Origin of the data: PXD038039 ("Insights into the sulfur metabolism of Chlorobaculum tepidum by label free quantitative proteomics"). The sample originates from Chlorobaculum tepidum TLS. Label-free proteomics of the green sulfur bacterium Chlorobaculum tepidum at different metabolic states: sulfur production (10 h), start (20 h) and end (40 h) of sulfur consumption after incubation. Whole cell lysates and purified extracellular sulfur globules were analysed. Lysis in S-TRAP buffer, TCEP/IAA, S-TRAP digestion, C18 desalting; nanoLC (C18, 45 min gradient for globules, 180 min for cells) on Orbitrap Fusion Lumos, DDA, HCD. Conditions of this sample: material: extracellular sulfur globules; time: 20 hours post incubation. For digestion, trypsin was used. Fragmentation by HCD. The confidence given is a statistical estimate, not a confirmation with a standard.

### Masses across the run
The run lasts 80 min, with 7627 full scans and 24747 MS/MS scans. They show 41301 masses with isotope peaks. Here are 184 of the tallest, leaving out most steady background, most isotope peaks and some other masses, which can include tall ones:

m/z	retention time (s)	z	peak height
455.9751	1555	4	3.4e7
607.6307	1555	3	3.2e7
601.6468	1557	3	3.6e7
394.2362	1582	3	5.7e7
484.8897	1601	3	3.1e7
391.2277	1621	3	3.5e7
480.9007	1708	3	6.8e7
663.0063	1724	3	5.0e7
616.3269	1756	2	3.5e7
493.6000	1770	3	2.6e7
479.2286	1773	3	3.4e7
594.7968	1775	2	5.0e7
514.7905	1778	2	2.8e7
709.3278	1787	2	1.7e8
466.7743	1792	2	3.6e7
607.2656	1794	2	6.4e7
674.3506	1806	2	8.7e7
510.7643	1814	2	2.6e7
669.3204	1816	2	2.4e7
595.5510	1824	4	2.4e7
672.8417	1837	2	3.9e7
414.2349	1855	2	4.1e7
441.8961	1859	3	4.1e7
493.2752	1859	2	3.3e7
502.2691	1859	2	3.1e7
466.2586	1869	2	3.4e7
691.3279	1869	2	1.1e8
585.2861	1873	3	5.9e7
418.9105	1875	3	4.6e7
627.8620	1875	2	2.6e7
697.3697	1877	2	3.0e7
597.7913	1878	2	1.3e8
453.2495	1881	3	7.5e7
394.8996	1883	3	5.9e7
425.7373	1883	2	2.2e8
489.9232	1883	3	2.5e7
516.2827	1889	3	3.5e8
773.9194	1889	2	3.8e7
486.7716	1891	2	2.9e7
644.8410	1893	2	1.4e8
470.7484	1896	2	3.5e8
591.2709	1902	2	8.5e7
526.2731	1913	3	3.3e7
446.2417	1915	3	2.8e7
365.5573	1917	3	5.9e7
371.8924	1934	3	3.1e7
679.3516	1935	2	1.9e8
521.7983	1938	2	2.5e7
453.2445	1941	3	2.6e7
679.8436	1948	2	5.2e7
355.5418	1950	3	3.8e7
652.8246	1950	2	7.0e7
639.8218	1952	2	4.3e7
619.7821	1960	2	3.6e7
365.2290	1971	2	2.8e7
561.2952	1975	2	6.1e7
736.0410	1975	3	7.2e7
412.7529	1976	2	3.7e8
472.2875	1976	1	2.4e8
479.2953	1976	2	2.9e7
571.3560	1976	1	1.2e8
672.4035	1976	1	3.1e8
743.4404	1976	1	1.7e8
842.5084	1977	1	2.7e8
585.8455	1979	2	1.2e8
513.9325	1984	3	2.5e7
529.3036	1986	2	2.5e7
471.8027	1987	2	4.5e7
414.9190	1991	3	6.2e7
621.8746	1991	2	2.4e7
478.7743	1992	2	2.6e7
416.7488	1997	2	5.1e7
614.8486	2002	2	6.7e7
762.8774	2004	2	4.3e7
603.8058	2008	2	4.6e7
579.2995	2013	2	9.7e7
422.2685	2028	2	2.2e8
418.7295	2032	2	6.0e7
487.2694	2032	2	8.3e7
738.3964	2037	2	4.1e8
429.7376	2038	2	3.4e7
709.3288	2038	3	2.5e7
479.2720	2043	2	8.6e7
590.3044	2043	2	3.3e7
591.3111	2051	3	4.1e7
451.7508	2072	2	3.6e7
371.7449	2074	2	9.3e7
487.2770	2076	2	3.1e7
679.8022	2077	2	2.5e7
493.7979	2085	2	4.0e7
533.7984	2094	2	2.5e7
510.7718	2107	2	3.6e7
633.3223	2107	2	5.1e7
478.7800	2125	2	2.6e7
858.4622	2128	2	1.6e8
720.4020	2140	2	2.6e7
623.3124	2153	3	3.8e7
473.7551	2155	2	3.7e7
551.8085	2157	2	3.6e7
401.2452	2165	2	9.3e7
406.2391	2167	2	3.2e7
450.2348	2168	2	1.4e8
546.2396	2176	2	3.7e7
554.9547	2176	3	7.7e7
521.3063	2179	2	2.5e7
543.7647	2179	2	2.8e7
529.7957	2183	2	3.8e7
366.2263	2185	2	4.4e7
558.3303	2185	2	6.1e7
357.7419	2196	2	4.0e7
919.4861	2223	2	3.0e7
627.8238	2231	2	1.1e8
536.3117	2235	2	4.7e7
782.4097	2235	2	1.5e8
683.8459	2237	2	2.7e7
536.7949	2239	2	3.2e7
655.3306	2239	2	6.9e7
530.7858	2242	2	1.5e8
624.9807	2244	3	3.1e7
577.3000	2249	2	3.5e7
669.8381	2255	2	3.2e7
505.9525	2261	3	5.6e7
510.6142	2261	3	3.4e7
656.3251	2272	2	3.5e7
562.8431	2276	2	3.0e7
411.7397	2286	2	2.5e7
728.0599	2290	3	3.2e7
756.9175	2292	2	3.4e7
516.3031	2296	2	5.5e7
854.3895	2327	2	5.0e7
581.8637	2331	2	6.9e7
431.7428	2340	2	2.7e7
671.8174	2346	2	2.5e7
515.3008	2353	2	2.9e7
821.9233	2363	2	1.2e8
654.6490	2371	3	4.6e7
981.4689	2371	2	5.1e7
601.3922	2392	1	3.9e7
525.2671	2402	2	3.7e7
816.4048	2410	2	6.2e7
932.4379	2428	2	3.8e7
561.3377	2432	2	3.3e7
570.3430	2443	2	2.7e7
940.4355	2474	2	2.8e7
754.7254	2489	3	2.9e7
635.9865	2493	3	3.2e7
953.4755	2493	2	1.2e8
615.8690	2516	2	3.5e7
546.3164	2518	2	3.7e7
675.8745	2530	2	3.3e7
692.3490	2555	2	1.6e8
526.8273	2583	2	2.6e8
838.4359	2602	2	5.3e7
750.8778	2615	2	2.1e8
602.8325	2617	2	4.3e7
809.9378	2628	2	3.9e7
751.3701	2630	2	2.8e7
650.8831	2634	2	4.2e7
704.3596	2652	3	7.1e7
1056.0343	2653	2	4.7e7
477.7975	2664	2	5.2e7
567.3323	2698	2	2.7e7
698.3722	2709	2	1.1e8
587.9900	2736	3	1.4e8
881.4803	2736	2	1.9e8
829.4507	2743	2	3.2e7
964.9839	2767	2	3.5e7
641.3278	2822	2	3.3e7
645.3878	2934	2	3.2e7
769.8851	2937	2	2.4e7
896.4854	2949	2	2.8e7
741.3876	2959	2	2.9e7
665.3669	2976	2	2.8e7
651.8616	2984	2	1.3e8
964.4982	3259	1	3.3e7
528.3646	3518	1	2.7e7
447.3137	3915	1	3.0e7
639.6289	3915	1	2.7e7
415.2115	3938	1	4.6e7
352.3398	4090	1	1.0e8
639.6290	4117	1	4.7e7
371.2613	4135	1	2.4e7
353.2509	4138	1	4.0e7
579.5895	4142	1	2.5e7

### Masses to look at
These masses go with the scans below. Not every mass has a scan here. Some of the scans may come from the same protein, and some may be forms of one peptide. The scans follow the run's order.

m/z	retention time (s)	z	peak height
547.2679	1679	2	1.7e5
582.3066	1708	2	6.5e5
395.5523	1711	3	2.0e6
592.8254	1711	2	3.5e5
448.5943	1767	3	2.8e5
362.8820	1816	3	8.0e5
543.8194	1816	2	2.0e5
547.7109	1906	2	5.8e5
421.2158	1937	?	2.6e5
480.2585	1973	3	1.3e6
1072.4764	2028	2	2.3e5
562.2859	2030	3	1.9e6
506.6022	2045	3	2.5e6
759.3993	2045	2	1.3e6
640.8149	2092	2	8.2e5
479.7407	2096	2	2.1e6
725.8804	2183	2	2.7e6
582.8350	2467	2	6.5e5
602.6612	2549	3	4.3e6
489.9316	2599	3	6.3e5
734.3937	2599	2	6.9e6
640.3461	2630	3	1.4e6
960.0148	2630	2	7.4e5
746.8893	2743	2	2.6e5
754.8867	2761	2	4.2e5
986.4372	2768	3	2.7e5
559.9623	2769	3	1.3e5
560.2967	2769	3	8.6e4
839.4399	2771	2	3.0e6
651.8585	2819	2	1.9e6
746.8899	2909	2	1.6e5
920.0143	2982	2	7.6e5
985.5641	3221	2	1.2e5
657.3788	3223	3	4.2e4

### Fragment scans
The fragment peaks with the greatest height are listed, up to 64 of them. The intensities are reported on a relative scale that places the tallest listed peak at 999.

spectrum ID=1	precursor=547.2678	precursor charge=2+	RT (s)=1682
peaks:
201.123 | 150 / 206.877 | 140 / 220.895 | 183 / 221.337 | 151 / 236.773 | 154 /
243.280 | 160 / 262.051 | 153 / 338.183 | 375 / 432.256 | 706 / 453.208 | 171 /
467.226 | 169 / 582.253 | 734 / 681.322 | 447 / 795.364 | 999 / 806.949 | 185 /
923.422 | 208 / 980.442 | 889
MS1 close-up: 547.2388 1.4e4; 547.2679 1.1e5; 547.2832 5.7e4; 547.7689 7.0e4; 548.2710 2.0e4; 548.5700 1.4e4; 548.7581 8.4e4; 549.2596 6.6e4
Likeliest peptide: LGQNVDEYR
Probability: 99%
From: Exopolyphosphatase, putative (CT0099, Q8KG69)
What each peak is:
* 338.183 = y2
* 453.208 = y7-H2O^2
* 467.226 = y3
* 582.253 = y4
* 681.322 = y5
* 795.364 = y6
* 923.422 = y7
* 980.442 = y8

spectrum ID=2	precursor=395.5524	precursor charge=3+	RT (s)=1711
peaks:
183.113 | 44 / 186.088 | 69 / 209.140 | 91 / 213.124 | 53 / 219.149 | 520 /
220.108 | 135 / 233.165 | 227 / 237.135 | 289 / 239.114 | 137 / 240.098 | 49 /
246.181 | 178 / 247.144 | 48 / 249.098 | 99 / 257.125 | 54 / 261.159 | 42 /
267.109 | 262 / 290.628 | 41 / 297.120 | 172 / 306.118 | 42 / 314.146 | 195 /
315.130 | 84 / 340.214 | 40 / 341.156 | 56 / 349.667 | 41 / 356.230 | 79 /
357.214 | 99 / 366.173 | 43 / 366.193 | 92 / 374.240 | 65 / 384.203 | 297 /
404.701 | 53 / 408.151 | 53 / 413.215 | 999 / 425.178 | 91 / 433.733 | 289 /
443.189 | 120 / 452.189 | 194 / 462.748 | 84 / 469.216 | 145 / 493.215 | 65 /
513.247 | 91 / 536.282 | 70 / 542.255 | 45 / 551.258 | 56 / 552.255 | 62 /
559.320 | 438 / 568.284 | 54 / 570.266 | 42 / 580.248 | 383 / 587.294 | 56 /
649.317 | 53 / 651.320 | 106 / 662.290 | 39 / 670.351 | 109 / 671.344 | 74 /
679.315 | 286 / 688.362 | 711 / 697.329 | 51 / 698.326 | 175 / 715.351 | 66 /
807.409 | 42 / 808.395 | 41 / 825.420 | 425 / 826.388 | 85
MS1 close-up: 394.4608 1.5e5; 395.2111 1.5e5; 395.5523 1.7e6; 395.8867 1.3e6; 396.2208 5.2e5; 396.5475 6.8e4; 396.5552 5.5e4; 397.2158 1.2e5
Likeliest peptide: IFVHEGQQVK
Probability: 99%
From: ABC-type export system, membrane fusion protein (CT0553, Q8KEX9)
What each peak is:
* 233.165 = a2
* 246.181 = y2
* 261.159 = b2
* 297.120 = internal EGQ-H2O
* 314.146 = internal GQQ
* 315.130 = internal EGQ
* 356.230 = y3-H2O
* 357.214 = y3-NH3
* 374.240 = y3
* 384.203 = internal FVH
* 404.701 = y7-NH3^2
* 413.215 = y7^2
* 443.189 = internal EGQQ
* 452.189 = internal HEGQ
* 462.748 = y8^2
* 513.247 = internal FVHE
* 536.282 = y9^2
* 559.320 = y5
* 670.351 = y6-H2O
* 688.362 = y6
* 807.409 = y7-H2O
* 808.395 = y7-NH3
* 825.420 = y7

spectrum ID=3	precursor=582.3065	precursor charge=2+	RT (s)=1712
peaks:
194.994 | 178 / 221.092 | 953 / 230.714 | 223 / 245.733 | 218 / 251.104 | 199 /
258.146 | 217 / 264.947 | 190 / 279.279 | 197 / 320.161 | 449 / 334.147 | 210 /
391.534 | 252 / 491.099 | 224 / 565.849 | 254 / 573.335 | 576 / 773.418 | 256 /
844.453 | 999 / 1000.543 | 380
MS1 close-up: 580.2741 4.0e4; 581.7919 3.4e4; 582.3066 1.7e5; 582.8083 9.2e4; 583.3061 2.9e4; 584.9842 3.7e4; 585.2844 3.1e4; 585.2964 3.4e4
Likeliest peptide: YGVAQQELQK
Probability: 90%
From: Exopolyphosphatase, putative (CT0099, Q8KG69)
What each peak is:
* 221.092 = b2
* 258.146 = y2-NH3
* 320.161 = b3
* 773.418 = y6
* 844.453 = y7
* 1000.543 = y9

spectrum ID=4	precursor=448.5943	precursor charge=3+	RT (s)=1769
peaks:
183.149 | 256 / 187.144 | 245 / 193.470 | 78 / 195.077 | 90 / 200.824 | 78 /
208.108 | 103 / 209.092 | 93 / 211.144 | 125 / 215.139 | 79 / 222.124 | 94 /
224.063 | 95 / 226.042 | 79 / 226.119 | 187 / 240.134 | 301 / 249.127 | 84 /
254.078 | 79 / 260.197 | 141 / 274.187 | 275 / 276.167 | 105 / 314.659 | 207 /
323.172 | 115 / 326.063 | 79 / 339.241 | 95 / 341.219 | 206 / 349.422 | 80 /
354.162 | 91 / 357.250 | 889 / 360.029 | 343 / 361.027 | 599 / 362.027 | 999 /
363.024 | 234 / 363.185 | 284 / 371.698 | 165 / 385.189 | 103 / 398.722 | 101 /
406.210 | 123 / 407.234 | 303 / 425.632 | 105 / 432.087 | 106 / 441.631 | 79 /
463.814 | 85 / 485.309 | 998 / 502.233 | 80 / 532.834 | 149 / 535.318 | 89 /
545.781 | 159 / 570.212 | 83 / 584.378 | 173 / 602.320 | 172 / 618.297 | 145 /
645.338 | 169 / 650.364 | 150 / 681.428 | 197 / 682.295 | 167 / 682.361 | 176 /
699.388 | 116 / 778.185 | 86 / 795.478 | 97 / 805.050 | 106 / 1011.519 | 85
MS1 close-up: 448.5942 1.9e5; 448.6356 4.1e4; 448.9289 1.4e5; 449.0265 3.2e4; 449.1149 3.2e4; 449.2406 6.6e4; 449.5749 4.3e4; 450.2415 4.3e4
Likeliest peptide: EKYKNPVGAPLK
Probability: 99%
From: START domain-containing protein (CT1170, Q8KD84)
What each peak is:
* 226.119 = internal GAP
* 240.134 = b2-H2O
* 260.197 = y2
* 323.172 = b5-H2O^2
* 339.241 = y3-H2O
* 341.219 = y7^2
* 357.250 = y3
* 371.698 = b6-H2O^2
* 406.210 = internal YKN
* 485.309 = y5
* 584.378 = y6
* 645.338 = b5-H2O
* 681.428 = y7
* 795.478 = y8

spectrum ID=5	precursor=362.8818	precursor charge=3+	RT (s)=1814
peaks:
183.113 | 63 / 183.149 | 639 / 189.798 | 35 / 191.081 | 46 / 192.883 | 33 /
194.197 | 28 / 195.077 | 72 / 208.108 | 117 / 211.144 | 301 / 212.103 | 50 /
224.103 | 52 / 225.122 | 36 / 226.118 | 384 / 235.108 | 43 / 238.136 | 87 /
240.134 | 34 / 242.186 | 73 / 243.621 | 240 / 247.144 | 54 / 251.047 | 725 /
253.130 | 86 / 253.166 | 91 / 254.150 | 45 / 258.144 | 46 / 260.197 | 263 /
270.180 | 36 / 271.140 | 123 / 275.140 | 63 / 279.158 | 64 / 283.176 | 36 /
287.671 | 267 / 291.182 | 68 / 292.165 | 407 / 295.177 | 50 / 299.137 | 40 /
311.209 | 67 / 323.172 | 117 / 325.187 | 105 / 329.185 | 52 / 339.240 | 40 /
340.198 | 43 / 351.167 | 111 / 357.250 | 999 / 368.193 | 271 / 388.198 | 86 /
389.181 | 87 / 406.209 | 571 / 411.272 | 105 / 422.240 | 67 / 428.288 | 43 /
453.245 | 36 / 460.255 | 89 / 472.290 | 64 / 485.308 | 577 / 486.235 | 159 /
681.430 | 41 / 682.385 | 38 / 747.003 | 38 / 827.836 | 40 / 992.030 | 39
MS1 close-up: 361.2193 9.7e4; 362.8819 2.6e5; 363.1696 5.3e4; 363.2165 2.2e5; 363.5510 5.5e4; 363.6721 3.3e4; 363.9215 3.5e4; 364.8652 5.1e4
Against scan 4, this peptide measures about 257.14 Da lighter. The peaks in common include scan 4's y2, y3, y5 and y7.
Likeliest peptide: YKNPVGAPLK
Probability: 99%
From: START domain-containing protein (CT1170, Q8KD84)
What each peak is:
* 183.149 = internal PL-CO
* 211.144 = internal PL
* 212.103 = internal NP
* 226.118 = internal GAP
* 242.186 = y2-H2O
* 243.621 = b4-NH3^2
* 254.150 = internal PVG
* 260.197 = y2
* 275.140 = b2-NH3
* 292.165 = b2
* 325.187 = internal PVGA
* 339.240 = y3-H2O
* 340.198 = internal KNP
* 357.250 = y3
* 368.193 = internal NPVG
* 388.198 = b3-H2O
* 389.181 = b3-NH3
* 406.209 = b3
* 422.240 = internal PVGAP
* 428.288 = y4
* 485.308 = y5
* 486.235 = b4-NH3
* 681.430 = y7

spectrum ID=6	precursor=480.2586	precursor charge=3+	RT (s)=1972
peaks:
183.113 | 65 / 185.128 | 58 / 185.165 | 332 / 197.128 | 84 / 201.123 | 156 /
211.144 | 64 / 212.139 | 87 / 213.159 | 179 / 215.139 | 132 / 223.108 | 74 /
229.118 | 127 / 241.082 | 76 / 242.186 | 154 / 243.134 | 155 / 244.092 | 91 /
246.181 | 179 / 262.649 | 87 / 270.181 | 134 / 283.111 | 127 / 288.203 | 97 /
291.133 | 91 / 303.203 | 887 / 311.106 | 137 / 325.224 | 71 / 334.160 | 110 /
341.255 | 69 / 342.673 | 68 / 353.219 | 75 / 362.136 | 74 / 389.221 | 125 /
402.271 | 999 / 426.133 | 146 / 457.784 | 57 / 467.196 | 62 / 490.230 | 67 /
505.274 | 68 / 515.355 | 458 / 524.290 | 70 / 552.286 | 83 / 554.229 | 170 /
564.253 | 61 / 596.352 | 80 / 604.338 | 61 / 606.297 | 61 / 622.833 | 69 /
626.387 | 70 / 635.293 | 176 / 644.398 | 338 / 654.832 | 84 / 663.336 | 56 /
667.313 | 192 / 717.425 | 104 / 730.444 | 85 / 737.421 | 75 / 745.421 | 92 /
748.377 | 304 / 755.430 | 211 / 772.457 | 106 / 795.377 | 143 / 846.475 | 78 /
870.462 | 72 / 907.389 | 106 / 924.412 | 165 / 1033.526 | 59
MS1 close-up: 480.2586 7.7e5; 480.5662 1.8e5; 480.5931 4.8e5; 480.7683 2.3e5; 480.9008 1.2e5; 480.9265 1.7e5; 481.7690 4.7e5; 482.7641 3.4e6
Likeliest peptide: LKM[+15.9949]YDQEIVGVK
Probability: 99%
From: Putative arsenical pump-driving ATPase (CT1945, Q46366)
What each peak is:
* 185.165 = internal IV-CO
* 213.159 = internal IV
* 215.139 = internal EI-CO
* 242.186 = b2
* 243.134 = internal EI
* 244.092 = internal DQ
* 246.181 = y2
* 270.181 = internal IVG
* 283.111 = internal M[+15.9949]Y-CO
* 303.203 = y3
* 311.106 = internal M[+15.9949]Y
* 325.224 = b3-CH4SO
* 334.160 = b5^2
* 389.221 = b3
* 402.271 = y4
* 426.133 = internal M[+15.9949]YD
* 515.355 = y5
* 524.290 = a4
* 552.286 = b4
* 554.229 = internal KM[+15.9949]YD
* 626.387 = y6-H2O
* 644.398 = y6
* 654.832 = y11-NH3^2
* 663.336 = y11^2
* 667.313 = b5
* 755.430 = y7-NH3
* 772.457 = y7
* 795.377 = b6
* 870.462 = y8-NH3
* 907.389 = b7-NH3
* 924.412 = b7
* 1033.526 = y9-NH3

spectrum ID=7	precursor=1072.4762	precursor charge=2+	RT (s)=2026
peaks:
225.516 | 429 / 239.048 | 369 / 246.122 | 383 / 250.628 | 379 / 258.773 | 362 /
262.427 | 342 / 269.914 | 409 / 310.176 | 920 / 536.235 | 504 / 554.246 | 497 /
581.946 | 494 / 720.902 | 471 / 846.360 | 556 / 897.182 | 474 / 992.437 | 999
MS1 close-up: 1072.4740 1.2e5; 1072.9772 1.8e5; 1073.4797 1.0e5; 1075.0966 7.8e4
Likeliest peptide: TSQNSELNNM[+15.9949]QDLVEDYK
Probability: 60%
From: Keratin, type II cytoskeletal 2 epidermal (KRT2, P35908, Homo sapiens) (or a close relative), a common contaminant, if the peptide is right
What each peak is:
* 310.176 = y2
* 536.235 = y4-H2O
* 554.246 = y4

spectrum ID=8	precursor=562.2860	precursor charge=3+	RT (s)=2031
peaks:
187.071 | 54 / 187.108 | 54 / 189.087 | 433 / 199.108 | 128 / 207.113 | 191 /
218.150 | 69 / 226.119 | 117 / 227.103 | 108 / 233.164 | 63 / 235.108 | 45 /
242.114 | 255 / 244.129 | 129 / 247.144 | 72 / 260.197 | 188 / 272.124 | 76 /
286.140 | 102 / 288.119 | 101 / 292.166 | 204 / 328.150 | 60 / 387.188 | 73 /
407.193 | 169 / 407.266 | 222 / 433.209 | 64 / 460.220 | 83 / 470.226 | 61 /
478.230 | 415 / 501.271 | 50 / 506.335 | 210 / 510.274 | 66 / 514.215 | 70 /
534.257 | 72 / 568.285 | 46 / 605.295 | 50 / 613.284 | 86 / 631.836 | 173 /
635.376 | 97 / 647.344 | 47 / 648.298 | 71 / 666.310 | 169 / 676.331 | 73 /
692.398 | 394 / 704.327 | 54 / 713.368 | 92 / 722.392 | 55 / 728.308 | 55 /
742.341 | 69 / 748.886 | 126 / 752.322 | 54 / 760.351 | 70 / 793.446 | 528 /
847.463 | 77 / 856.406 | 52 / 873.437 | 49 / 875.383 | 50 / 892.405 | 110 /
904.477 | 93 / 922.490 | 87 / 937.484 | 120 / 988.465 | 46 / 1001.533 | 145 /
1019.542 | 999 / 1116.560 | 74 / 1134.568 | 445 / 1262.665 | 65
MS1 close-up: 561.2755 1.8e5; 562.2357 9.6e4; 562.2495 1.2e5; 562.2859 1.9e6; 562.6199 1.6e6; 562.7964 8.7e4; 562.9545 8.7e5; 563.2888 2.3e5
Likeliest peptide: STAYKDPETGEVFIK
Probability: 99%
From: START domain-containing protein (CT1170, Q8KD84)
What each peak is:
* 187.071 = internal GE
* 189.087 = b2
* 199.108 = internal PE-CO
* 207.113 = internal AY-CO
* 227.103 = internal PE
* 235.108 = internal AY
* 242.114 = b3-H2O
* 244.129 = internal KD
* 247.144 = internal VF
* 260.197 = y2
* 286.140 = internal GEV
* 288.119 = internal ETG
* 292.166 = internal YK
* 328.150 = internal PET
* 387.188 = internal TGEV
* 407.193 = internal YKD
* 407.266 = y3
* 433.209 = internal GEVF
* 470.226 = internal KDPE
* 478.230 = internal AYKD
* 501.271 = y9-H2O^2
* 506.335 = y4
* 510.274 = y9^2
* 514.215 = internal PETGE
* 534.257 = b5-NH3
* 613.284 = internal PETGEV
* 631.836 = y11^2
* 635.376 = y5
* 648.298 = b6-H2O
* 666.310 = b6
* 692.398 = y6
* 704.327 = b13-H2O^2
* 713.368 = y12^2
* 748.886 = y13^2
* 793.446 = y7
* 875.383 = b8-NH3
* 892.405 = b8
* 904.477 = y8-H2O
* 922.490 = y8
* 1001.533 = y9-H2O
* 1019.542 = y9
* 1116.560 = y10-H2O
* 1134.568 = y10
* 1262.665 = y11

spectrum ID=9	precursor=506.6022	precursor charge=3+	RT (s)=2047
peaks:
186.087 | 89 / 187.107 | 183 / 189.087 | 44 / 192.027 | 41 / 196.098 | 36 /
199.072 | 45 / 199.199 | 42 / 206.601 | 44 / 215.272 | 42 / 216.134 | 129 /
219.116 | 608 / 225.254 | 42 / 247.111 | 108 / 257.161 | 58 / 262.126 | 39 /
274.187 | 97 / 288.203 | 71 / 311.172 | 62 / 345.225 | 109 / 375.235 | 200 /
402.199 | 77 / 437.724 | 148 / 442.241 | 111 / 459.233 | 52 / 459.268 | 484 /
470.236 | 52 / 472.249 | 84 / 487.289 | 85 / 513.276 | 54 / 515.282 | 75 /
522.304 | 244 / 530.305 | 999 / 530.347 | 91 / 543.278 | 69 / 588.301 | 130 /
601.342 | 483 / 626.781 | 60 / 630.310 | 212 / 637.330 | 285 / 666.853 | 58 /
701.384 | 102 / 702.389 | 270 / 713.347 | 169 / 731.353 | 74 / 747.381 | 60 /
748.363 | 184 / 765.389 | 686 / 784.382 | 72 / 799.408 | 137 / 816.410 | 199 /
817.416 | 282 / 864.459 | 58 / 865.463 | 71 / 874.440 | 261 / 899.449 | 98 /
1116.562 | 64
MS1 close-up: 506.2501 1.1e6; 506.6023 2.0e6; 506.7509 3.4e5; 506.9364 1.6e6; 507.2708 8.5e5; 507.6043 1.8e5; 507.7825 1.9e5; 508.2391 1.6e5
Likeliest peptide: SVSKDALDTAANAVR
Probability: 99%
From: ABC-type export system, membrane fusion protein (CT0553, Q8KEX9)
What each peak is:
* 186.087 = internal AN
* 187.107 = b2
* 216.134 = internal SK
* 257.161 = y2-NH3
* 274.187 = y2
* 345.225 = y3
* 402.199 = internal SKDA
* 442.241 = y4-NH3
* 459.233 = b9^2
* 459.268 = y4
* 513.276 = y5-NH3
* 530.305 = y5
* 588.301 = b6
* 601.342 = y6
* 701.384 = b7
* 702.389 = y7
* 799.408 = y8-H2O
* 816.410 = b8
* 817.416 = y8
* 899.449 = b9-H2O
* 1116.562 = y11
Probably mixed in: M[+15.9949]VQDFSLR [z=2] - b2 247.111, y2 288.203, y3 375.235, y4 522.304, y5 637.330, y6 765.389, y7 864.459

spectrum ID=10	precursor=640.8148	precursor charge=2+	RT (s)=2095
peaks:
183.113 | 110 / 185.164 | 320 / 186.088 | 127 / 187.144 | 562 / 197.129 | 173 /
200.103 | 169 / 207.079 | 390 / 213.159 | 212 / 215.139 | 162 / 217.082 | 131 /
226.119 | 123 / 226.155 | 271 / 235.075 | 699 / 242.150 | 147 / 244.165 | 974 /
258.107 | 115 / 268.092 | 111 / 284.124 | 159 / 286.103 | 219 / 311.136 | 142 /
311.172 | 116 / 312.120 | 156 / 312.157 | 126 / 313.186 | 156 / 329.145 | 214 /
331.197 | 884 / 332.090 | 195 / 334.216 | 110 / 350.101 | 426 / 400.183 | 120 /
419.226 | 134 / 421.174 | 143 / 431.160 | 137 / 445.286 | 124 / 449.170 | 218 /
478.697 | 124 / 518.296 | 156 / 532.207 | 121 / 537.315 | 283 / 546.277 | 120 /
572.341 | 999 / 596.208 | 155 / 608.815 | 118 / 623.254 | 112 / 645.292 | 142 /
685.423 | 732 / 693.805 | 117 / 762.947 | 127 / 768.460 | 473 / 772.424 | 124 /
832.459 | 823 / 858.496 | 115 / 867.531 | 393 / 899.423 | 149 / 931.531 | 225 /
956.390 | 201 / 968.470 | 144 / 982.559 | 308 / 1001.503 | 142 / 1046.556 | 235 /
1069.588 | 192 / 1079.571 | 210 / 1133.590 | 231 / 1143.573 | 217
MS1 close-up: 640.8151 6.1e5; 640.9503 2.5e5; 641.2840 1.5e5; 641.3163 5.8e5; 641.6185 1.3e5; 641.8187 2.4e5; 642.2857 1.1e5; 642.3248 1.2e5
Likeliest peptide: M[+15.9949]SDVM[+15.9949]IGALSPK
Probability: 99%
From: alanine dehydrogenase (CT0650, Q8KEN6)
What each peak is:
* 207.079 = a2
* 226.155 = y2-H2O
* 235.075 = b2
* 242.150 = internal IGA
* 244.165 = y2
* 286.103 = b3-CH4SO
* 313.186 = y3-H2O
* 331.197 = y3
* 332.090 = b3-H2O
* 350.101 = b3
* 421.174 = a4
* 431.160 = b4-H2O
* 449.170 = b4
* 532.207 = b5-CH4SO
* 572.341 = y6
* 596.208 = b5
* 608.815 = prec-CH4SO^2
* 645.292 = b6-CH4SO
* 685.423 = y7
* 768.460 = y8-CH4SO
* 832.459 = y8
* 867.531 = y9-CH4SO
* 931.531 = y9
* 982.559 = y10-CH4SO
* 1046.556 = y10
* 1069.588 = y11-CH4SO
* 1133.590 = y11

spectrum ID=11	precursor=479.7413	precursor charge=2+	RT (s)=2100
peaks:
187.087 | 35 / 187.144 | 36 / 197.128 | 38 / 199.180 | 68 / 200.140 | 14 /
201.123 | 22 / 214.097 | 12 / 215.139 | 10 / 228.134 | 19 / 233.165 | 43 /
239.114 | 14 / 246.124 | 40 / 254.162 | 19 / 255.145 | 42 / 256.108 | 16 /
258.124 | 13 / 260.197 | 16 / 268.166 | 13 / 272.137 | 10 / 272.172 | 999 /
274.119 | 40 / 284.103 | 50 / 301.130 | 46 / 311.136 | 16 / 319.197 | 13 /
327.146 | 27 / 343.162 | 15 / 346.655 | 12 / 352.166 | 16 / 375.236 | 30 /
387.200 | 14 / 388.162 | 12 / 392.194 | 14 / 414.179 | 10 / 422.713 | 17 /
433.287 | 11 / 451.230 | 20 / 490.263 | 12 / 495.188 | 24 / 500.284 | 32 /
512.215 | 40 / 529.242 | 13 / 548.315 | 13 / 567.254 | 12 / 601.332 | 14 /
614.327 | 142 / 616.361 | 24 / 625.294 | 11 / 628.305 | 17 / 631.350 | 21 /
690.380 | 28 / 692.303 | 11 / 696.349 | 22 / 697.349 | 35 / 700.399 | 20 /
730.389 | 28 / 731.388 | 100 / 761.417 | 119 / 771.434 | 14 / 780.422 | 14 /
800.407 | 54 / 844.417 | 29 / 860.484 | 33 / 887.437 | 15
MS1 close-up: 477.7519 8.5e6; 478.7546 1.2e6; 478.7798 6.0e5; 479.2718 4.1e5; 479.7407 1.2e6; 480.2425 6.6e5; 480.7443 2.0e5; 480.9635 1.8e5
Likeliest peptide: ASWNLDPR
Probability: 99%
From: ABC-type export system, membrane fusion protein (CT0553, Q8KEX9)
What each peak is:
* 200.140 = internal NL-CO
* 228.134 = internal NL
* 246.124 = internal SW-CO
* 254.162 = y2-H2O
* 255.145 = y2-NH3
* 256.108 = internal SW-H2O
* 272.172 = y2
* 274.119 = internal SW
* 301.130 = internal WN
* 327.146 = b3-H2O
* 343.162 = internal NLD
* 387.200 = y3
* 388.162 = internal SWN
* 392.194 = y6-NH3^2
* 500.284 = y4
* 529.242 = internal WNLD
* 614.327 = y5
* 800.407 = y6
* 887.437 = y7

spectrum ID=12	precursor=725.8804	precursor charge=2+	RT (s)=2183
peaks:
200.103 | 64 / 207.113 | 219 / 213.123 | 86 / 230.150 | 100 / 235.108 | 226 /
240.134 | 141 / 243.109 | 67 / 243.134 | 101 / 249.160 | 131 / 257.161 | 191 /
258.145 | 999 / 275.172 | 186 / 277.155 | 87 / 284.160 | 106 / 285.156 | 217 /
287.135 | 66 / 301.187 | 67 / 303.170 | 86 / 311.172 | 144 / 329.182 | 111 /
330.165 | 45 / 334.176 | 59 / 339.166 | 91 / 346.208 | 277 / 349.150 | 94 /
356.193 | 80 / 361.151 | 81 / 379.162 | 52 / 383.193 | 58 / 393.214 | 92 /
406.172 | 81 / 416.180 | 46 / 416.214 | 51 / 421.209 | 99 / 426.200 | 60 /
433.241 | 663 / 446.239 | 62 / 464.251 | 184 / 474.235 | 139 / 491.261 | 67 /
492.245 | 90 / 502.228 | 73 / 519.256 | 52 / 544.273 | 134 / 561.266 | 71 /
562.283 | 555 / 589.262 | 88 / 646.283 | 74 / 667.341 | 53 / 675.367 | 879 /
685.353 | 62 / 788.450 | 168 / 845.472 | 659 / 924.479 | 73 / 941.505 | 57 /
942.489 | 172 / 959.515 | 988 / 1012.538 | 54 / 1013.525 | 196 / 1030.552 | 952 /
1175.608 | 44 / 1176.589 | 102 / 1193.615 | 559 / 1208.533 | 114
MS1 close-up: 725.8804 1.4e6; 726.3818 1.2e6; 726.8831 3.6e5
Likeliest peptide: SGIYANGIIESAQK
Probability: 99%
From: ABC-type export system, membrane fusion protein (CT0553, Q8KEX9)
What each peak is:
* 200.103 = internal AQ
* 207.113 = internal YA-CO
* 230.150 = a3
* 235.108 = internal YA
* 240.134 = b3-H2O
* 243.109 = internal ANG
* 243.134 = internal IE
* 249.160 = internal IY-CO
* 257.161 = y2-H2O
* 258.145 = b3
* 275.172 = y2
* 277.155 = internal IY
* 285.156 = internal NGI
* 287.135 = internal SAQ
* 329.182 = y3-NH3
* 330.165 = internal IES
* 334.176 = internal GIY
* 346.208 = y3
* 349.150 = internal YAN
* 356.193 = internal ANGI
* 393.214 = a4
* 406.172 = internal YANG
* 416.180 = internal ESAQ
* 416.214 = y4-NH3
* 421.209 = b4
* 433.241 = y4
* 464.251 = a5
* 474.235 = b5-H2O
* 492.245 = b5
* 544.273 = y5-H2O
* 562.283 = y5
* 589.262 = b6-NH3
* 646.283 = b7-NH3
* 675.367 = y6
* 788.450 = y7
* 845.472 = y8
* 941.505 = y9-H2O
* 942.489 = y9-NH3
* 959.515 = y9
* 1012.538 = y10-H2O
* 1013.525 = y10-NH3
* 1030.552 = y10
* 1175.608 = y11-H2O
* 1176.589 = b12
* 1193.615 = y11

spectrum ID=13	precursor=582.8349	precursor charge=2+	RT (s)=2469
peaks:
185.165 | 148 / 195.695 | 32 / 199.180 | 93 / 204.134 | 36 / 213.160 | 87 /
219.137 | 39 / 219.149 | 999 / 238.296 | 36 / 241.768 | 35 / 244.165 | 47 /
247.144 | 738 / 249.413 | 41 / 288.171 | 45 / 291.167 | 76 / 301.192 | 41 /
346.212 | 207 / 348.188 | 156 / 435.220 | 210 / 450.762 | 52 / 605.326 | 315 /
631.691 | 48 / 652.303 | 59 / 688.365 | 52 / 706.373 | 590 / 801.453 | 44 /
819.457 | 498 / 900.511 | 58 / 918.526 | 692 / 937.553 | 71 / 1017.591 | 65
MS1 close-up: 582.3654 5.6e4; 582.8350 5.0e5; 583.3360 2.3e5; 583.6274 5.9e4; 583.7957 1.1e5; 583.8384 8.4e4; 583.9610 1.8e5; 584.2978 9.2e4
Likeliest peptide: FVVLTGLSGSGK
Probability: 99%
From: UvrABC system protein A (uvrA2, Q8KF05)
What each peak is:
* 185.165 = internal VL-CO
* 204.134 = y2
* 213.160 = internal VL
* 219.149 = a2
* 247.144 = b2
* 291.167 = y3
* 346.212 = b3
* 348.188 = y4
* 435.220 = y5
* 450.762 = y10-H2O^2
* 605.326 = y7
* 688.365 = y8-H2O
* 706.373 = y8
* 801.453 = y9-H2O
* 819.457 = y9
* 900.511 = y10-H2O
* 918.526 = y10
* 1017.591 = y11

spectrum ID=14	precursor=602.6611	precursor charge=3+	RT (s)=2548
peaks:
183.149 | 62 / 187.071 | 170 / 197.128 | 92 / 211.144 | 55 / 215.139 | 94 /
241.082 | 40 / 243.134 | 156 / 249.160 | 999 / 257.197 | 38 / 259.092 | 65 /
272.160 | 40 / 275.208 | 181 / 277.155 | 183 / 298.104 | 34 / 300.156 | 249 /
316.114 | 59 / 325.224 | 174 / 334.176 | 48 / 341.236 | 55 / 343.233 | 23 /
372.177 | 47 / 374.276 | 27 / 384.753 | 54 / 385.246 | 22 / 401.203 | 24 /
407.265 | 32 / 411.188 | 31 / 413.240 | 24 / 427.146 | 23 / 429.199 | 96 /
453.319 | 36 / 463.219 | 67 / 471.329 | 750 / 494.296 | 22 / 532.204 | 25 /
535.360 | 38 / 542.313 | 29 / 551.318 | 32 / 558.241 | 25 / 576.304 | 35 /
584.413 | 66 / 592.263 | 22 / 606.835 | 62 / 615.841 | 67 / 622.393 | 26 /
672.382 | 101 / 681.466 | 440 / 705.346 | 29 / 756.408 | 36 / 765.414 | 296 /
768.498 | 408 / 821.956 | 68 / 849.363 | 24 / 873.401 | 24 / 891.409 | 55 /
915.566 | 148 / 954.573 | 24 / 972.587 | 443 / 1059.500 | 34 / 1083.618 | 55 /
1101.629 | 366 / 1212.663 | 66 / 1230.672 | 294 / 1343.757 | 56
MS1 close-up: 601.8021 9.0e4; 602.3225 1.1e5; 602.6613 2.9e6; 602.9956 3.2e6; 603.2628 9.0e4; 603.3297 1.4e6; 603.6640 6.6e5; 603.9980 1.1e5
Likeliest peptide: YLGEIEEGFSPLPVKK
Probability: 99%
From: Putative arsenical pump-driving ATPase (CT1945, Q46366)
What each peak is:
* 183.149 = internal PL-CO
* 187.071 = internal GE
* 197.128 = internal PV
* 211.144 = internal PL
* 215.139 = internal EI-CO
* 241.082 = internal EE-H2O
* 243.134 = internal EI
* 249.160 = a2
* 257.197 = y2-H2O
* 259.092 = internal EE
* 275.208 = y2
* 277.155 = b2
* 298.104 = internal EEG-H2O
* 300.156 = internal LGE
* 316.114 = internal EEG
* 325.224 = internal PVK
* 334.176 = b3
* 341.236 = y6^2
* 372.177 = internal EIE
* 374.276 = y3
* 384.753 = y7^2
* 407.265 = internal PLPV
* 413.240 = internal LGEI
* 429.199 = internal GEIE
* 453.319 = y4-H2O
* 463.219 = b4
* 471.329 = y4
* 535.360 = internal PLPVK
* 542.313 = y10-H2O^2
* 551.318 = y10^2
* 576.304 = b5
* 584.413 = y5
* 606.835 = y11-H2O^2
* 615.841 = y11^2
* 672.382 = y12^2
* 681.466 = y6
* 705.346 = b6
* 756.408 = y14-H2O^2
* 765.414 = y14^2
* 768.498 = y7
* 821.956 = y15^2
* 873.401 = b8-H2O
* 891.409 = b8
* 915.566 = y8
* 954.573 = y9-H2O
* 972.587 = y9
* 1083.618 = y10-H2O
* 1101.629 = y10
* 1212.663 = y11-H2O
* 1230.672 = y11
* 1343.757 = y12

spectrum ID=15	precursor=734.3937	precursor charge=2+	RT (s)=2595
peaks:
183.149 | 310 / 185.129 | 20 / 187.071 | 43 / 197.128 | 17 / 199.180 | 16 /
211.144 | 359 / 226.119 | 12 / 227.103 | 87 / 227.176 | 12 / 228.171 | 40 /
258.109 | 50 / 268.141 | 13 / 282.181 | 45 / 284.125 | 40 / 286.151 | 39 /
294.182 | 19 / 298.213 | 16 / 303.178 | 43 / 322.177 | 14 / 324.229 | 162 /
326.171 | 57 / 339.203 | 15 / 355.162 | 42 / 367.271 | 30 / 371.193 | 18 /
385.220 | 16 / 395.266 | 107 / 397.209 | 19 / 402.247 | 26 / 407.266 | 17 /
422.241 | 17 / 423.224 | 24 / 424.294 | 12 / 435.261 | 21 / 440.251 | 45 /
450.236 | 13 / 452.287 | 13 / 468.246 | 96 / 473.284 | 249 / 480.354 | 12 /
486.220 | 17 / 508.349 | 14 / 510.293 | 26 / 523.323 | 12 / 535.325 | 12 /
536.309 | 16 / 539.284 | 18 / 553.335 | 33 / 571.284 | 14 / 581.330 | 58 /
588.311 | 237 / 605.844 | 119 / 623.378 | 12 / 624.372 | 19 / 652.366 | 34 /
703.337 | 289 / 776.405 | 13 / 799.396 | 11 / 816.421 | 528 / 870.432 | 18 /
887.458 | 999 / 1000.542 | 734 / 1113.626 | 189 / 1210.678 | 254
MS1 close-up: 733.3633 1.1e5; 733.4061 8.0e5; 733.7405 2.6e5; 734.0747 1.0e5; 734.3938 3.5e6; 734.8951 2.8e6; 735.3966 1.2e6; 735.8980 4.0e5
Likeliest peptide: AGEPLLALDDAVQR
Probability: 99%
From: ABC-type export system, membrane fusion protein (CT0553, Q8KEX9)
What each peak is:
* 183.149 = internal PL-CO
* 185.129 = internal LA
* 187.071 = internal GE
* 199.180 = internal LL-CO
* 211.144 = internal PL
* 227.103 = internal EP
* 227.176 = internal LL
* 258.109 = b3
* 284.125 = internal GEP
* 286.151 = y2-NH3
* 298.213 = internal LLA
* 303.178 = y2
* 324.229 = internal PLL
* 355.162 = b4
* 385.220 = y3-NH3
* 395.266 = internal PLLA
* 397.209 = internal GEPL
* 402.247 = y3
* 440.251 = a5
* 450.236 = b5-H2O
* 468.246 = b5
* 473.284 = y4
* 508.349 = internal PLLAL
* 553.335 = a6
* 571.284 = y5-NH3
* 581.330 = b6
* 588.311 = y5
* 605.844 = y11^2
* 623.378 = internal PLLALD
* 624.372 = a7
* 652.366 = b7
* 703.337 = y6
* 799.396 = y7-NH3
* 816.421 = y7
* 870.432 = y8-NH3
* 887.458 = y8
* 1000.542 = y9
* 1113.626 = y10
* 1210.678 = y11

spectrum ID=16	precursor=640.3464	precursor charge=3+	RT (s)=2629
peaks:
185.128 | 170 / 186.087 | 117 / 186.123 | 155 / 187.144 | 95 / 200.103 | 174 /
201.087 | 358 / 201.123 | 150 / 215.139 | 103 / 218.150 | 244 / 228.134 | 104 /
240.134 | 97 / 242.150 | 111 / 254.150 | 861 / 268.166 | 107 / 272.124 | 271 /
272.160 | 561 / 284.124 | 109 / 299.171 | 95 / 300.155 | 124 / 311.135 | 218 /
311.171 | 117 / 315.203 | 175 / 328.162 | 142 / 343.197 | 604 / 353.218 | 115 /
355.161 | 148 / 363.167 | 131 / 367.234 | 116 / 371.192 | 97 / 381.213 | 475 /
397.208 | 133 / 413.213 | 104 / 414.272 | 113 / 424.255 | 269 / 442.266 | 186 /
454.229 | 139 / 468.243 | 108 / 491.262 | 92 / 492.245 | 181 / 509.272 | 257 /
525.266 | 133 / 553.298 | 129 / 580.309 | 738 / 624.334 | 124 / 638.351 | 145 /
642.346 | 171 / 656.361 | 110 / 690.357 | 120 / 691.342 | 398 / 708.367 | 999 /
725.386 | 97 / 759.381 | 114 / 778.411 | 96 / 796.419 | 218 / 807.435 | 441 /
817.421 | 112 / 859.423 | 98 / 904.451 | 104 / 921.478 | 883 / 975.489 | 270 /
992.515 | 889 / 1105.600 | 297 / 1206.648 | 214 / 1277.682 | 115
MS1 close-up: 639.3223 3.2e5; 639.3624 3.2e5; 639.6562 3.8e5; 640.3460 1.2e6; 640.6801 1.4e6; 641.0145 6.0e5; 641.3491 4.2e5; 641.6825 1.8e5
Likeliest peptide: ASIAVAEATLANVQAQYAK
Probability: 99%
From: ABC-type export system, membrane fusion protein (CT0553, Q8KEX9)
What each peak is:
* 185.128 = internal IA
* 186.087 = internal AN
* 187.144 = internal TL-CO
* 200.103 = internal QA
* 201.087 = internal AE
* 201.123 = y2-NH3
* 215.139 = internal TL
* 218.150 = y2
* 228.134 = internal VQ
* 242.150 = internal AVA
* 254.150 = b3-H2O
* 272.124 = internal AEA
* 272.160 = b3
* 299.171 = internal LAN
* 300.155 = internal VAE
* 315.203 = a4
* 328.162 = internal QAQ
* 343.197 = b4
* 363.167 = internal AQY
* 371.192 = internal AVAE
* 381.213 = y3
* 413.213 = internal ANVQ
* 414.272 = a5
* 424.255 = b5-H2O
* 442.266 = b5
* 491.262 = y4-H2O
* 492.245 = y4-NH3
* 509.272 = y4
* 553.298 = y10^2
* 580.309 = y5
* 624.334 = b7-H2O
* 642.346 = b7
* 691.342 = y6-NH3
* 708.367 = y6
* 796.419 = b9-H2O
* 807.435 = y7
* 904.451 = y8-NH3
* 921.478 = y8
* 975.489 = y9-NH3
* 992.515 = y9
* 1105.600 = y10
* 1206.648 = y11
* 1277.682 = y12

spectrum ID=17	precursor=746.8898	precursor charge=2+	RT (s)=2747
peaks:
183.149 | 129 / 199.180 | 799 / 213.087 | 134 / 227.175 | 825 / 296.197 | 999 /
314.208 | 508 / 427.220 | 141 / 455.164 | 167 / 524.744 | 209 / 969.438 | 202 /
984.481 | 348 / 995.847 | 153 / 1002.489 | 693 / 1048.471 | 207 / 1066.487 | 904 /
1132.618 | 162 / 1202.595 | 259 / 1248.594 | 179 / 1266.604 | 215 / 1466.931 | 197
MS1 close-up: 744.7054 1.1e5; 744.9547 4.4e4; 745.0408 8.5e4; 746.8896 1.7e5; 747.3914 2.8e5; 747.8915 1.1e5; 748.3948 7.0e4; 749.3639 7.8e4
Likeliest peptide: LLSLPDTLSW[+15.9949]GM[+15.9949]K
Probability: 35%
From: Putative arsenical pump-driving ATPase (CT1945, Q46366), if the peptide is right
What each peak is:
* 199.180 = a2
* 213.087 = internal PD
* 227.175 = b2
* 296.197 = b3-H2O
* 314.208 = b3
* 427.220 = internal LPDT
* 524.744 = y9-H2O^2
* 969.438 = y8
* 1002.489 = y9-CH4SO
* 1048.471 = y9-H2O
* 1066.487 = y9
* 1248.594 = y11-H2O
* 1266.604 = y11

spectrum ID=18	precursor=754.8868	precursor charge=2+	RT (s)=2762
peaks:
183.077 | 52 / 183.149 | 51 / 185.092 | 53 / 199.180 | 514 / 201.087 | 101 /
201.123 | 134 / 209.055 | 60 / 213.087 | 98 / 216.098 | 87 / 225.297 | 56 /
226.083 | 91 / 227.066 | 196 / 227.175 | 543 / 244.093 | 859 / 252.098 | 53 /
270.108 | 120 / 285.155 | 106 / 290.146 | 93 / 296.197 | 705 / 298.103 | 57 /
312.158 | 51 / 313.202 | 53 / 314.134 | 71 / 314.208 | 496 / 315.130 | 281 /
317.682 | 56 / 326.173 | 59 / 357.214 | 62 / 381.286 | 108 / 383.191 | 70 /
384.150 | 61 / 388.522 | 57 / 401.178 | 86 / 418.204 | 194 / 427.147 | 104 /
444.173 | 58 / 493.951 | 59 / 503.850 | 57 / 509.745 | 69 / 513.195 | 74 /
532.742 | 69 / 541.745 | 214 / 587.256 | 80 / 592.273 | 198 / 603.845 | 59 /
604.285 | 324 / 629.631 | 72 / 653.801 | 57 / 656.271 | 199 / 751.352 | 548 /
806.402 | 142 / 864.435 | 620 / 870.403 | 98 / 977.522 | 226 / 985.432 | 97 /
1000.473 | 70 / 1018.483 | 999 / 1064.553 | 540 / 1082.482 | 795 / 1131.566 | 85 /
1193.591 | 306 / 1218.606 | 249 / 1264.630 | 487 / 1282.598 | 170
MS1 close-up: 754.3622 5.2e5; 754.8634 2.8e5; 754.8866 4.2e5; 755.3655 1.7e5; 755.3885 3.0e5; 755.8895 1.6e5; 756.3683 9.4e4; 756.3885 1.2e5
Likeliest peptide: LLSLPDTLSW[+31.9898]GM[+15.9949]K
Probability: 85%
From: Putative arsenical pump-driving ATPase (CT1945, Q46366)
What each peak is:
* 199.180 = a2
* 227.175 = b2
* 296.197 = b3-H2O
* 314.134 = internal PDT
* 314.208 = b3
* 326.173 = internal LPD
* 509.745 = y9-CH4SO^2
* 532.742 = y9-H2O^2
* 541.745 = y9^2
* 592.273 = y5-CH4SO
* 656.271 = y5
* 751.352 = y6-H2O
* 806.402 = y7-CH4SO
* 870.403 = y7
* 985.432 = y8
* 1018.483 = y9-CH4SO
* 1082.482 = y9
* 1131.566 = y10-CH4SO
* 1218.606 = y11-CH4SO
* 1282.598 = y11

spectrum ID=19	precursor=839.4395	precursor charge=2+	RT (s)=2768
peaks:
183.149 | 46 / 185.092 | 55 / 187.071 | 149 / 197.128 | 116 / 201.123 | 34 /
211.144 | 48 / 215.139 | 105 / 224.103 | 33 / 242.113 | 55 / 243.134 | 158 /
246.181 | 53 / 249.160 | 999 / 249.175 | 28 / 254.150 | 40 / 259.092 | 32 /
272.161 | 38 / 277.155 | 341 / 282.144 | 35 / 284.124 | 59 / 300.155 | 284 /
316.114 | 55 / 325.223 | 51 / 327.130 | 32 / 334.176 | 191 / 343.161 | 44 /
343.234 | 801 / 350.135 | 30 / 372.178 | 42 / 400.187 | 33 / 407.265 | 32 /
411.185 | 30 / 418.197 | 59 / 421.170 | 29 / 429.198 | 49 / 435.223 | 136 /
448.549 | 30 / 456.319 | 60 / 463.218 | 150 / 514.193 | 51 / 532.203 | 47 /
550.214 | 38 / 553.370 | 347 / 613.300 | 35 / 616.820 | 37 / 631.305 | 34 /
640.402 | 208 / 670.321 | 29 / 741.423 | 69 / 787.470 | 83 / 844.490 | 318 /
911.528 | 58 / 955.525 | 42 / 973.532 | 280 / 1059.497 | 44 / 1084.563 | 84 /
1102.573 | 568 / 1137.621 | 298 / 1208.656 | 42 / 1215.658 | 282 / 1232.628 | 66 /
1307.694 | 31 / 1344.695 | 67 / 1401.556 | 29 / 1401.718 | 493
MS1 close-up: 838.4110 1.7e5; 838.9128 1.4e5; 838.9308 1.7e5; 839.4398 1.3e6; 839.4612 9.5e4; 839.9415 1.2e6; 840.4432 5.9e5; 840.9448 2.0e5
Against scan 14, the neutral mass is about 128.10 Da lighter. Recurring here: that scan's b2, b3 and b4. Shifted by that mass: scan 14's y3 to 246.181 (y2 here), y4 to 343.234 (y3 here), y5 to 456.319 (y4 here), y6 to 553.370 (y5 here), y7 to 640.402 (y6 here).
Likeliest peptide: YLGEIEEGFSPLPVK
Probability: 99%
From: Putative arsenical pump-driving ATPase (CT1945, Q46366)
What each peak is:
* 183.149 = internal PL-CO
* 185.092 = internal SP
* 187.071 = internal GE
* 197.128 = internal PV
* 211.144 = internal PL
* 215.139 = internal EI-CO
* 243.134 = internal EI
* 246.181 = y2
* 249.160 = a2
* 259.092 = internal EE
* 277.155 = b2
* 282.144 = internal LGE-H2O
* 300.155 = internal LGE
* 316.114 = internal EEG
* 325.223 = y3-H2O
* 334.176 = b3
* 343.234 = y3
* 372.178 = internal EIE
* 407.265 = internal PLPV
* 421.170 = internal EGFS
* 429.198 = internal GEIE
* 435.223 = a4
* 456.319 = y4
* 463.218 = b4
* 553.370 = y5
* 640.402 = y6
* 787.470 = y7
* 844.490 = y8
* 955.525 = y9-H2O
* 973.532 = y9
* 1084.563 = y10-H2O
* 1102.573 = y10
* 1215.658 = y11
* 1344.695 = y12
* 1401.718 = y13

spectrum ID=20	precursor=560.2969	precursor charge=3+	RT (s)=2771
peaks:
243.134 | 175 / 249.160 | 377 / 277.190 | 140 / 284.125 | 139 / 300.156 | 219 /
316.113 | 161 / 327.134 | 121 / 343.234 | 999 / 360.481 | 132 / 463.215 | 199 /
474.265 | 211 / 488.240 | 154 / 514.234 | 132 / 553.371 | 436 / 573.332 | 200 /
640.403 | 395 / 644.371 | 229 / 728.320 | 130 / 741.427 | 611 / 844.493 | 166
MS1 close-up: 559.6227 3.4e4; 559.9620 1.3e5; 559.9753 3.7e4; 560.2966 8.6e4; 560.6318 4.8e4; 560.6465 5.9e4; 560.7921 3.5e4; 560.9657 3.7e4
Likeliest peptide: YLGEIEEGFSPLPVK with an M+1 precursor
Probability: 90%
From: Putative arsenical pump-driving ATPase (CT1945, Q46366)
What each peak is:
* 243.134 = internal EI
* 249.160 = a2
* 277.190 = y5^2
* 300.156 = internal LGE
* 316.113 = internal EEG
* 343.234 = y3
* 463.215 = b4
* 553.371 = y5
* 640.403 = y6
* 844.493 = y8

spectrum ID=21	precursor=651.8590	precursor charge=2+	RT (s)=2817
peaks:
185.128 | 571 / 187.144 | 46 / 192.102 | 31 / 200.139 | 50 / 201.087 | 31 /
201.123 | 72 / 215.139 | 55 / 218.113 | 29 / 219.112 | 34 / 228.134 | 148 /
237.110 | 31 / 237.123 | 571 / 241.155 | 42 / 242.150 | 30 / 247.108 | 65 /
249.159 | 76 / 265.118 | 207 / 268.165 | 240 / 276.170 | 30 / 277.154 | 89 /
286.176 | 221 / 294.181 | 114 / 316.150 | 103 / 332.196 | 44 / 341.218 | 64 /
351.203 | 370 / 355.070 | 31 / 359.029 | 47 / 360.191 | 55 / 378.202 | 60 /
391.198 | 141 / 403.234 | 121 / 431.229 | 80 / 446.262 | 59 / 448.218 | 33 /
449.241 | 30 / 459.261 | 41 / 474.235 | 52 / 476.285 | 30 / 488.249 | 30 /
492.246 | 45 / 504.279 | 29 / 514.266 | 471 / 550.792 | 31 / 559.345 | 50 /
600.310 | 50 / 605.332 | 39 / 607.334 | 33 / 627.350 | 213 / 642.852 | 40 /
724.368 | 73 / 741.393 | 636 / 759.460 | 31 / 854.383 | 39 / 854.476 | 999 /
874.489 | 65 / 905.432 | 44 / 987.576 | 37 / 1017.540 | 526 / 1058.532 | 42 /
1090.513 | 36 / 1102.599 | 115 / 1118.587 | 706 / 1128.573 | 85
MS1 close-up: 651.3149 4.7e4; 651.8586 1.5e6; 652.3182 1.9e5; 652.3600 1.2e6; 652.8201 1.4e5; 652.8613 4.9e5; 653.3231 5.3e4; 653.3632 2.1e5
Likeliest peptide: ALTYLNLYGFK
Probability: 99%
From: Putative arsenical pump-driving ATPase (CT1945, Q46366)
What each peak is:
* 185.128 = b2
* 187.144 = internal LT-CO
* 200.139 = internal LN-CO
* 215.139 = internal LT
* 228.134 = internal LN
* 237.123 = internal TY-CO
* 247.108 = internal TY-H2O
* 265.118 = internal TY
* 268.165 = b3-H2O
* 276.170 = y2-H2O
* 277.154 = y2-NH3
* 286.176 = b3
* 294.181 = y2
* 341.218 = internal LNL
* 351.203 = y3
* 360.191 = internal LTY-H2O
* 378.202 = internal LTY
* 391.198 = internal YLN
* 431.229 = b4-H2O
* 448.218 = internal NLYG
* 449.241 = b4
* 492.246 = internal TYLN
* 504.279 = internal YLNL
* 514.266 = y4
* 550.792 = y9-H2O^2
* 607.334 = y10-H2O^2
* 627.350 = y5
* 642.852 = prec-H2O^2
* 724.368 = y6-NH3
* 741.393 = y6
* 854.476 = y7
* 1017.540 = y8
* 1118.587 = y9

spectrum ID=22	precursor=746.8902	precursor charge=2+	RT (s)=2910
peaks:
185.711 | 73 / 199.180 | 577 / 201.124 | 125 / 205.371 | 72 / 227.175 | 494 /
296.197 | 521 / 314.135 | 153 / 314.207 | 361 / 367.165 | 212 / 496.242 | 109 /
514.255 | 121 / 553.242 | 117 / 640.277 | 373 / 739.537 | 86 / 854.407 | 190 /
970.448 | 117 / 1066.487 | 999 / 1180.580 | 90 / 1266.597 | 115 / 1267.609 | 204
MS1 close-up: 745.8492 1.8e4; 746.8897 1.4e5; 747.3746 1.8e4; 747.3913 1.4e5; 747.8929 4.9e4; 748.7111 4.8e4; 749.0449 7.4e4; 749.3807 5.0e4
Relative to scan 18, the neutral mass is about 15.99 Da lighter. The peaks in common include that scan's b2 and b3. Moved by the same mass: that scan's y5 to 640.277, y7 to 854.407, y9 to 1066.487, y11 to 1266.597.
Likeliest peptide: LLSLPDTLSWGM[+31.9898]K
Probability: 85%
From: Putative arsenical pump-driving ATPase (CT1945, Q46366)
What each peak is:
* 199.180 = a2
* 201.124 = internal LS
* 227.175 = b2
* 296.197 = b3-H2O
* 314.135 = internal PDT
* 314.207 = b3
* 367.165 = y3
* 553.242 = y4
* 640.277 = y5
* 854.407 = y7
* 1066.487 = y9
* 1266.597 = y11

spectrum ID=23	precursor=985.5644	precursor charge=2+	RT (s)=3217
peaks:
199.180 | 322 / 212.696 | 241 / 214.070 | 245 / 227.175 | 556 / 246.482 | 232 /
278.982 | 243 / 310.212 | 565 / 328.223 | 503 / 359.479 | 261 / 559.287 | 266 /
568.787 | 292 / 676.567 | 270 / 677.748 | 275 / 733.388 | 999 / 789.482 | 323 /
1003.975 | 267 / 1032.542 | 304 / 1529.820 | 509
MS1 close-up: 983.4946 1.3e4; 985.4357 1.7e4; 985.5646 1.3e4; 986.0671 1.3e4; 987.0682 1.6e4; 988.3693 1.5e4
Likeliest peptide: IITLPVSLTGLEPGDAVFK
Probability: 90%
From: Putative arsenical pump-driving ATPase (CT1945, Q46366)
What each peak is:
* 199.180 = a2
* 227.175 = b2
* 310.212 = b3-H2O
* 328.223 = b3
* 733.388 = y7
* 1032.542 = y10
* 1529.820 = y15

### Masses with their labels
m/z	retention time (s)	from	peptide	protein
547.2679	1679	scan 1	LGQNVDEYR	Exopolyphosphatase, putative (Q8KG69)
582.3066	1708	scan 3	YGVAQQELQK	Exopolyphosphatase, putative (Q8KG69)
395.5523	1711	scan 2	IFVHEGQQVK	ABC-type export system, membrane fusion protein (Q8KEX9)
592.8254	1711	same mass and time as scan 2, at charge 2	IFVHEGQQVK	ABC-type export system, membrane fusion protein (Q8KEX9)
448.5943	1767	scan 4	EKYKNPVGAPLK	START domain-containing protein (Q8KD84)
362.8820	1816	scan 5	YKNPVGAPLK	START domain-containing protein (Q8KD84)
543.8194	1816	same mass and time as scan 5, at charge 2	YKNPVGAPLK	START domain-containing protein (Q8KD84)
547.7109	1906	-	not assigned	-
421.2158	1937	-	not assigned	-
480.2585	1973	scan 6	LKM[+15.9949]YDQEIVGVK	CT1945
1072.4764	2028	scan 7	TSQNSELNNM[+15.9949]QDLVEDYK (uncertain)	KRT2 of Homo sapiens (or a close relative), a contaminant, if the peptide is right
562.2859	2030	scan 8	STAYKDPETGEVFIK	START domain-containing protein (Q8KD84)
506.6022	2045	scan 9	SVSKDALDTAANAVR	ABC-type export system, membrane fusion protein (Q8KEX9)
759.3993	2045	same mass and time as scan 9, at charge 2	SVSKDALDTAANAVR	ABC-type export system, membrane fusion protein (Q8KEX9)
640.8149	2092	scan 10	M[+15.9949]SDVM[+15.9949]IGALSPK	alanine dehydrogenase (Q8KEN6)
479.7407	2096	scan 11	ASWNLDPR	ABC-type export system, membrane fusion protein (Q8KEX9)
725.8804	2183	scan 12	SGIYANGIIESAQK	ABC-type export system, membrane fusion protein (Q8KEX9)
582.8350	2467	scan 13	FVVLTGLSGSGK	uvrA2
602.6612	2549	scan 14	YLGEIEEGFSPLPVKK	CT1945
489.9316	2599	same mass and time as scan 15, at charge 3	AGEPLLALDDAVQR	ABC-type export system, membrane fusion protein (Q8KEX9)
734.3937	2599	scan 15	AGEPLLALDDAVQR	ABC-type export system, membrane fusion protein (Q8KEX9)
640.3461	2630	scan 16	ASIAVAEATLANVQAQYAK	ABC-type export system, membrane fusion protein (Q8KEX9)
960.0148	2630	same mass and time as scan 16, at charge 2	ASIAVAEATLANVQAQYAK	ABC-type export system, membrane fusion protein (Q8KEX9)
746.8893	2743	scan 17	LLSLPDTLSW[+15.9949]GM[+15.9949]K (only a guess)	CT1945, if the peptide is right
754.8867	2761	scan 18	LLSLPDTLSW[+31.9898]GM[+15.9949]K	CT1945
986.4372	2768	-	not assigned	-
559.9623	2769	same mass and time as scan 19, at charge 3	YLGEIEEGFSPLPVK	CT1945
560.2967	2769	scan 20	YLGEIEEGFSPLPVK with an M+1 precursor	CT1945
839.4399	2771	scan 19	YLGEIEEGFSPLPVK	CT1945
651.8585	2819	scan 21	ALTYLNLYGFK	CT1945
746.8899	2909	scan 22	LLSLPDTLSWGM[+31.9898]K	CT1945
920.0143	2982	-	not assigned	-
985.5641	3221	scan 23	IITLPVSLTGLEPGDAVFK	CT1945
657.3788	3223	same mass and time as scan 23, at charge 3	IITLPVSLTGLEPGDAVFK	CT1945

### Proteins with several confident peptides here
- Scans 1 and 3: 2 peptides of Exopolyphosphatase, putative (CT0099, Q8KG69). These scans cover residues 56-64 and 313-322 of its 330 residues.
- Scans 2, 9, 11, 12, 15 and 16: 6 peptides of ABC-type export system, membrane fusion protein (CT0553, Q8KEX9). These scans cover residues 44-57, 75-98, 106-124 and 127-149 of its 314 residues.
- Scans 4, 5 and 8: 3 peptides of START domain-containing protein (CT1170, Q8KD84). These scans cover residues 103-117 and 192-203 of its 219 residues.
- Scans 6, 14, 18, 19, 20, 21, 22 and 23: 6 peptides of Putative arsenical pump-driving ATPase (CT1945, Q46366). These scans cover residues 141-153, 229-239, 268-295 and 362-380 of its 405 residues. Scan 17 may belong here too.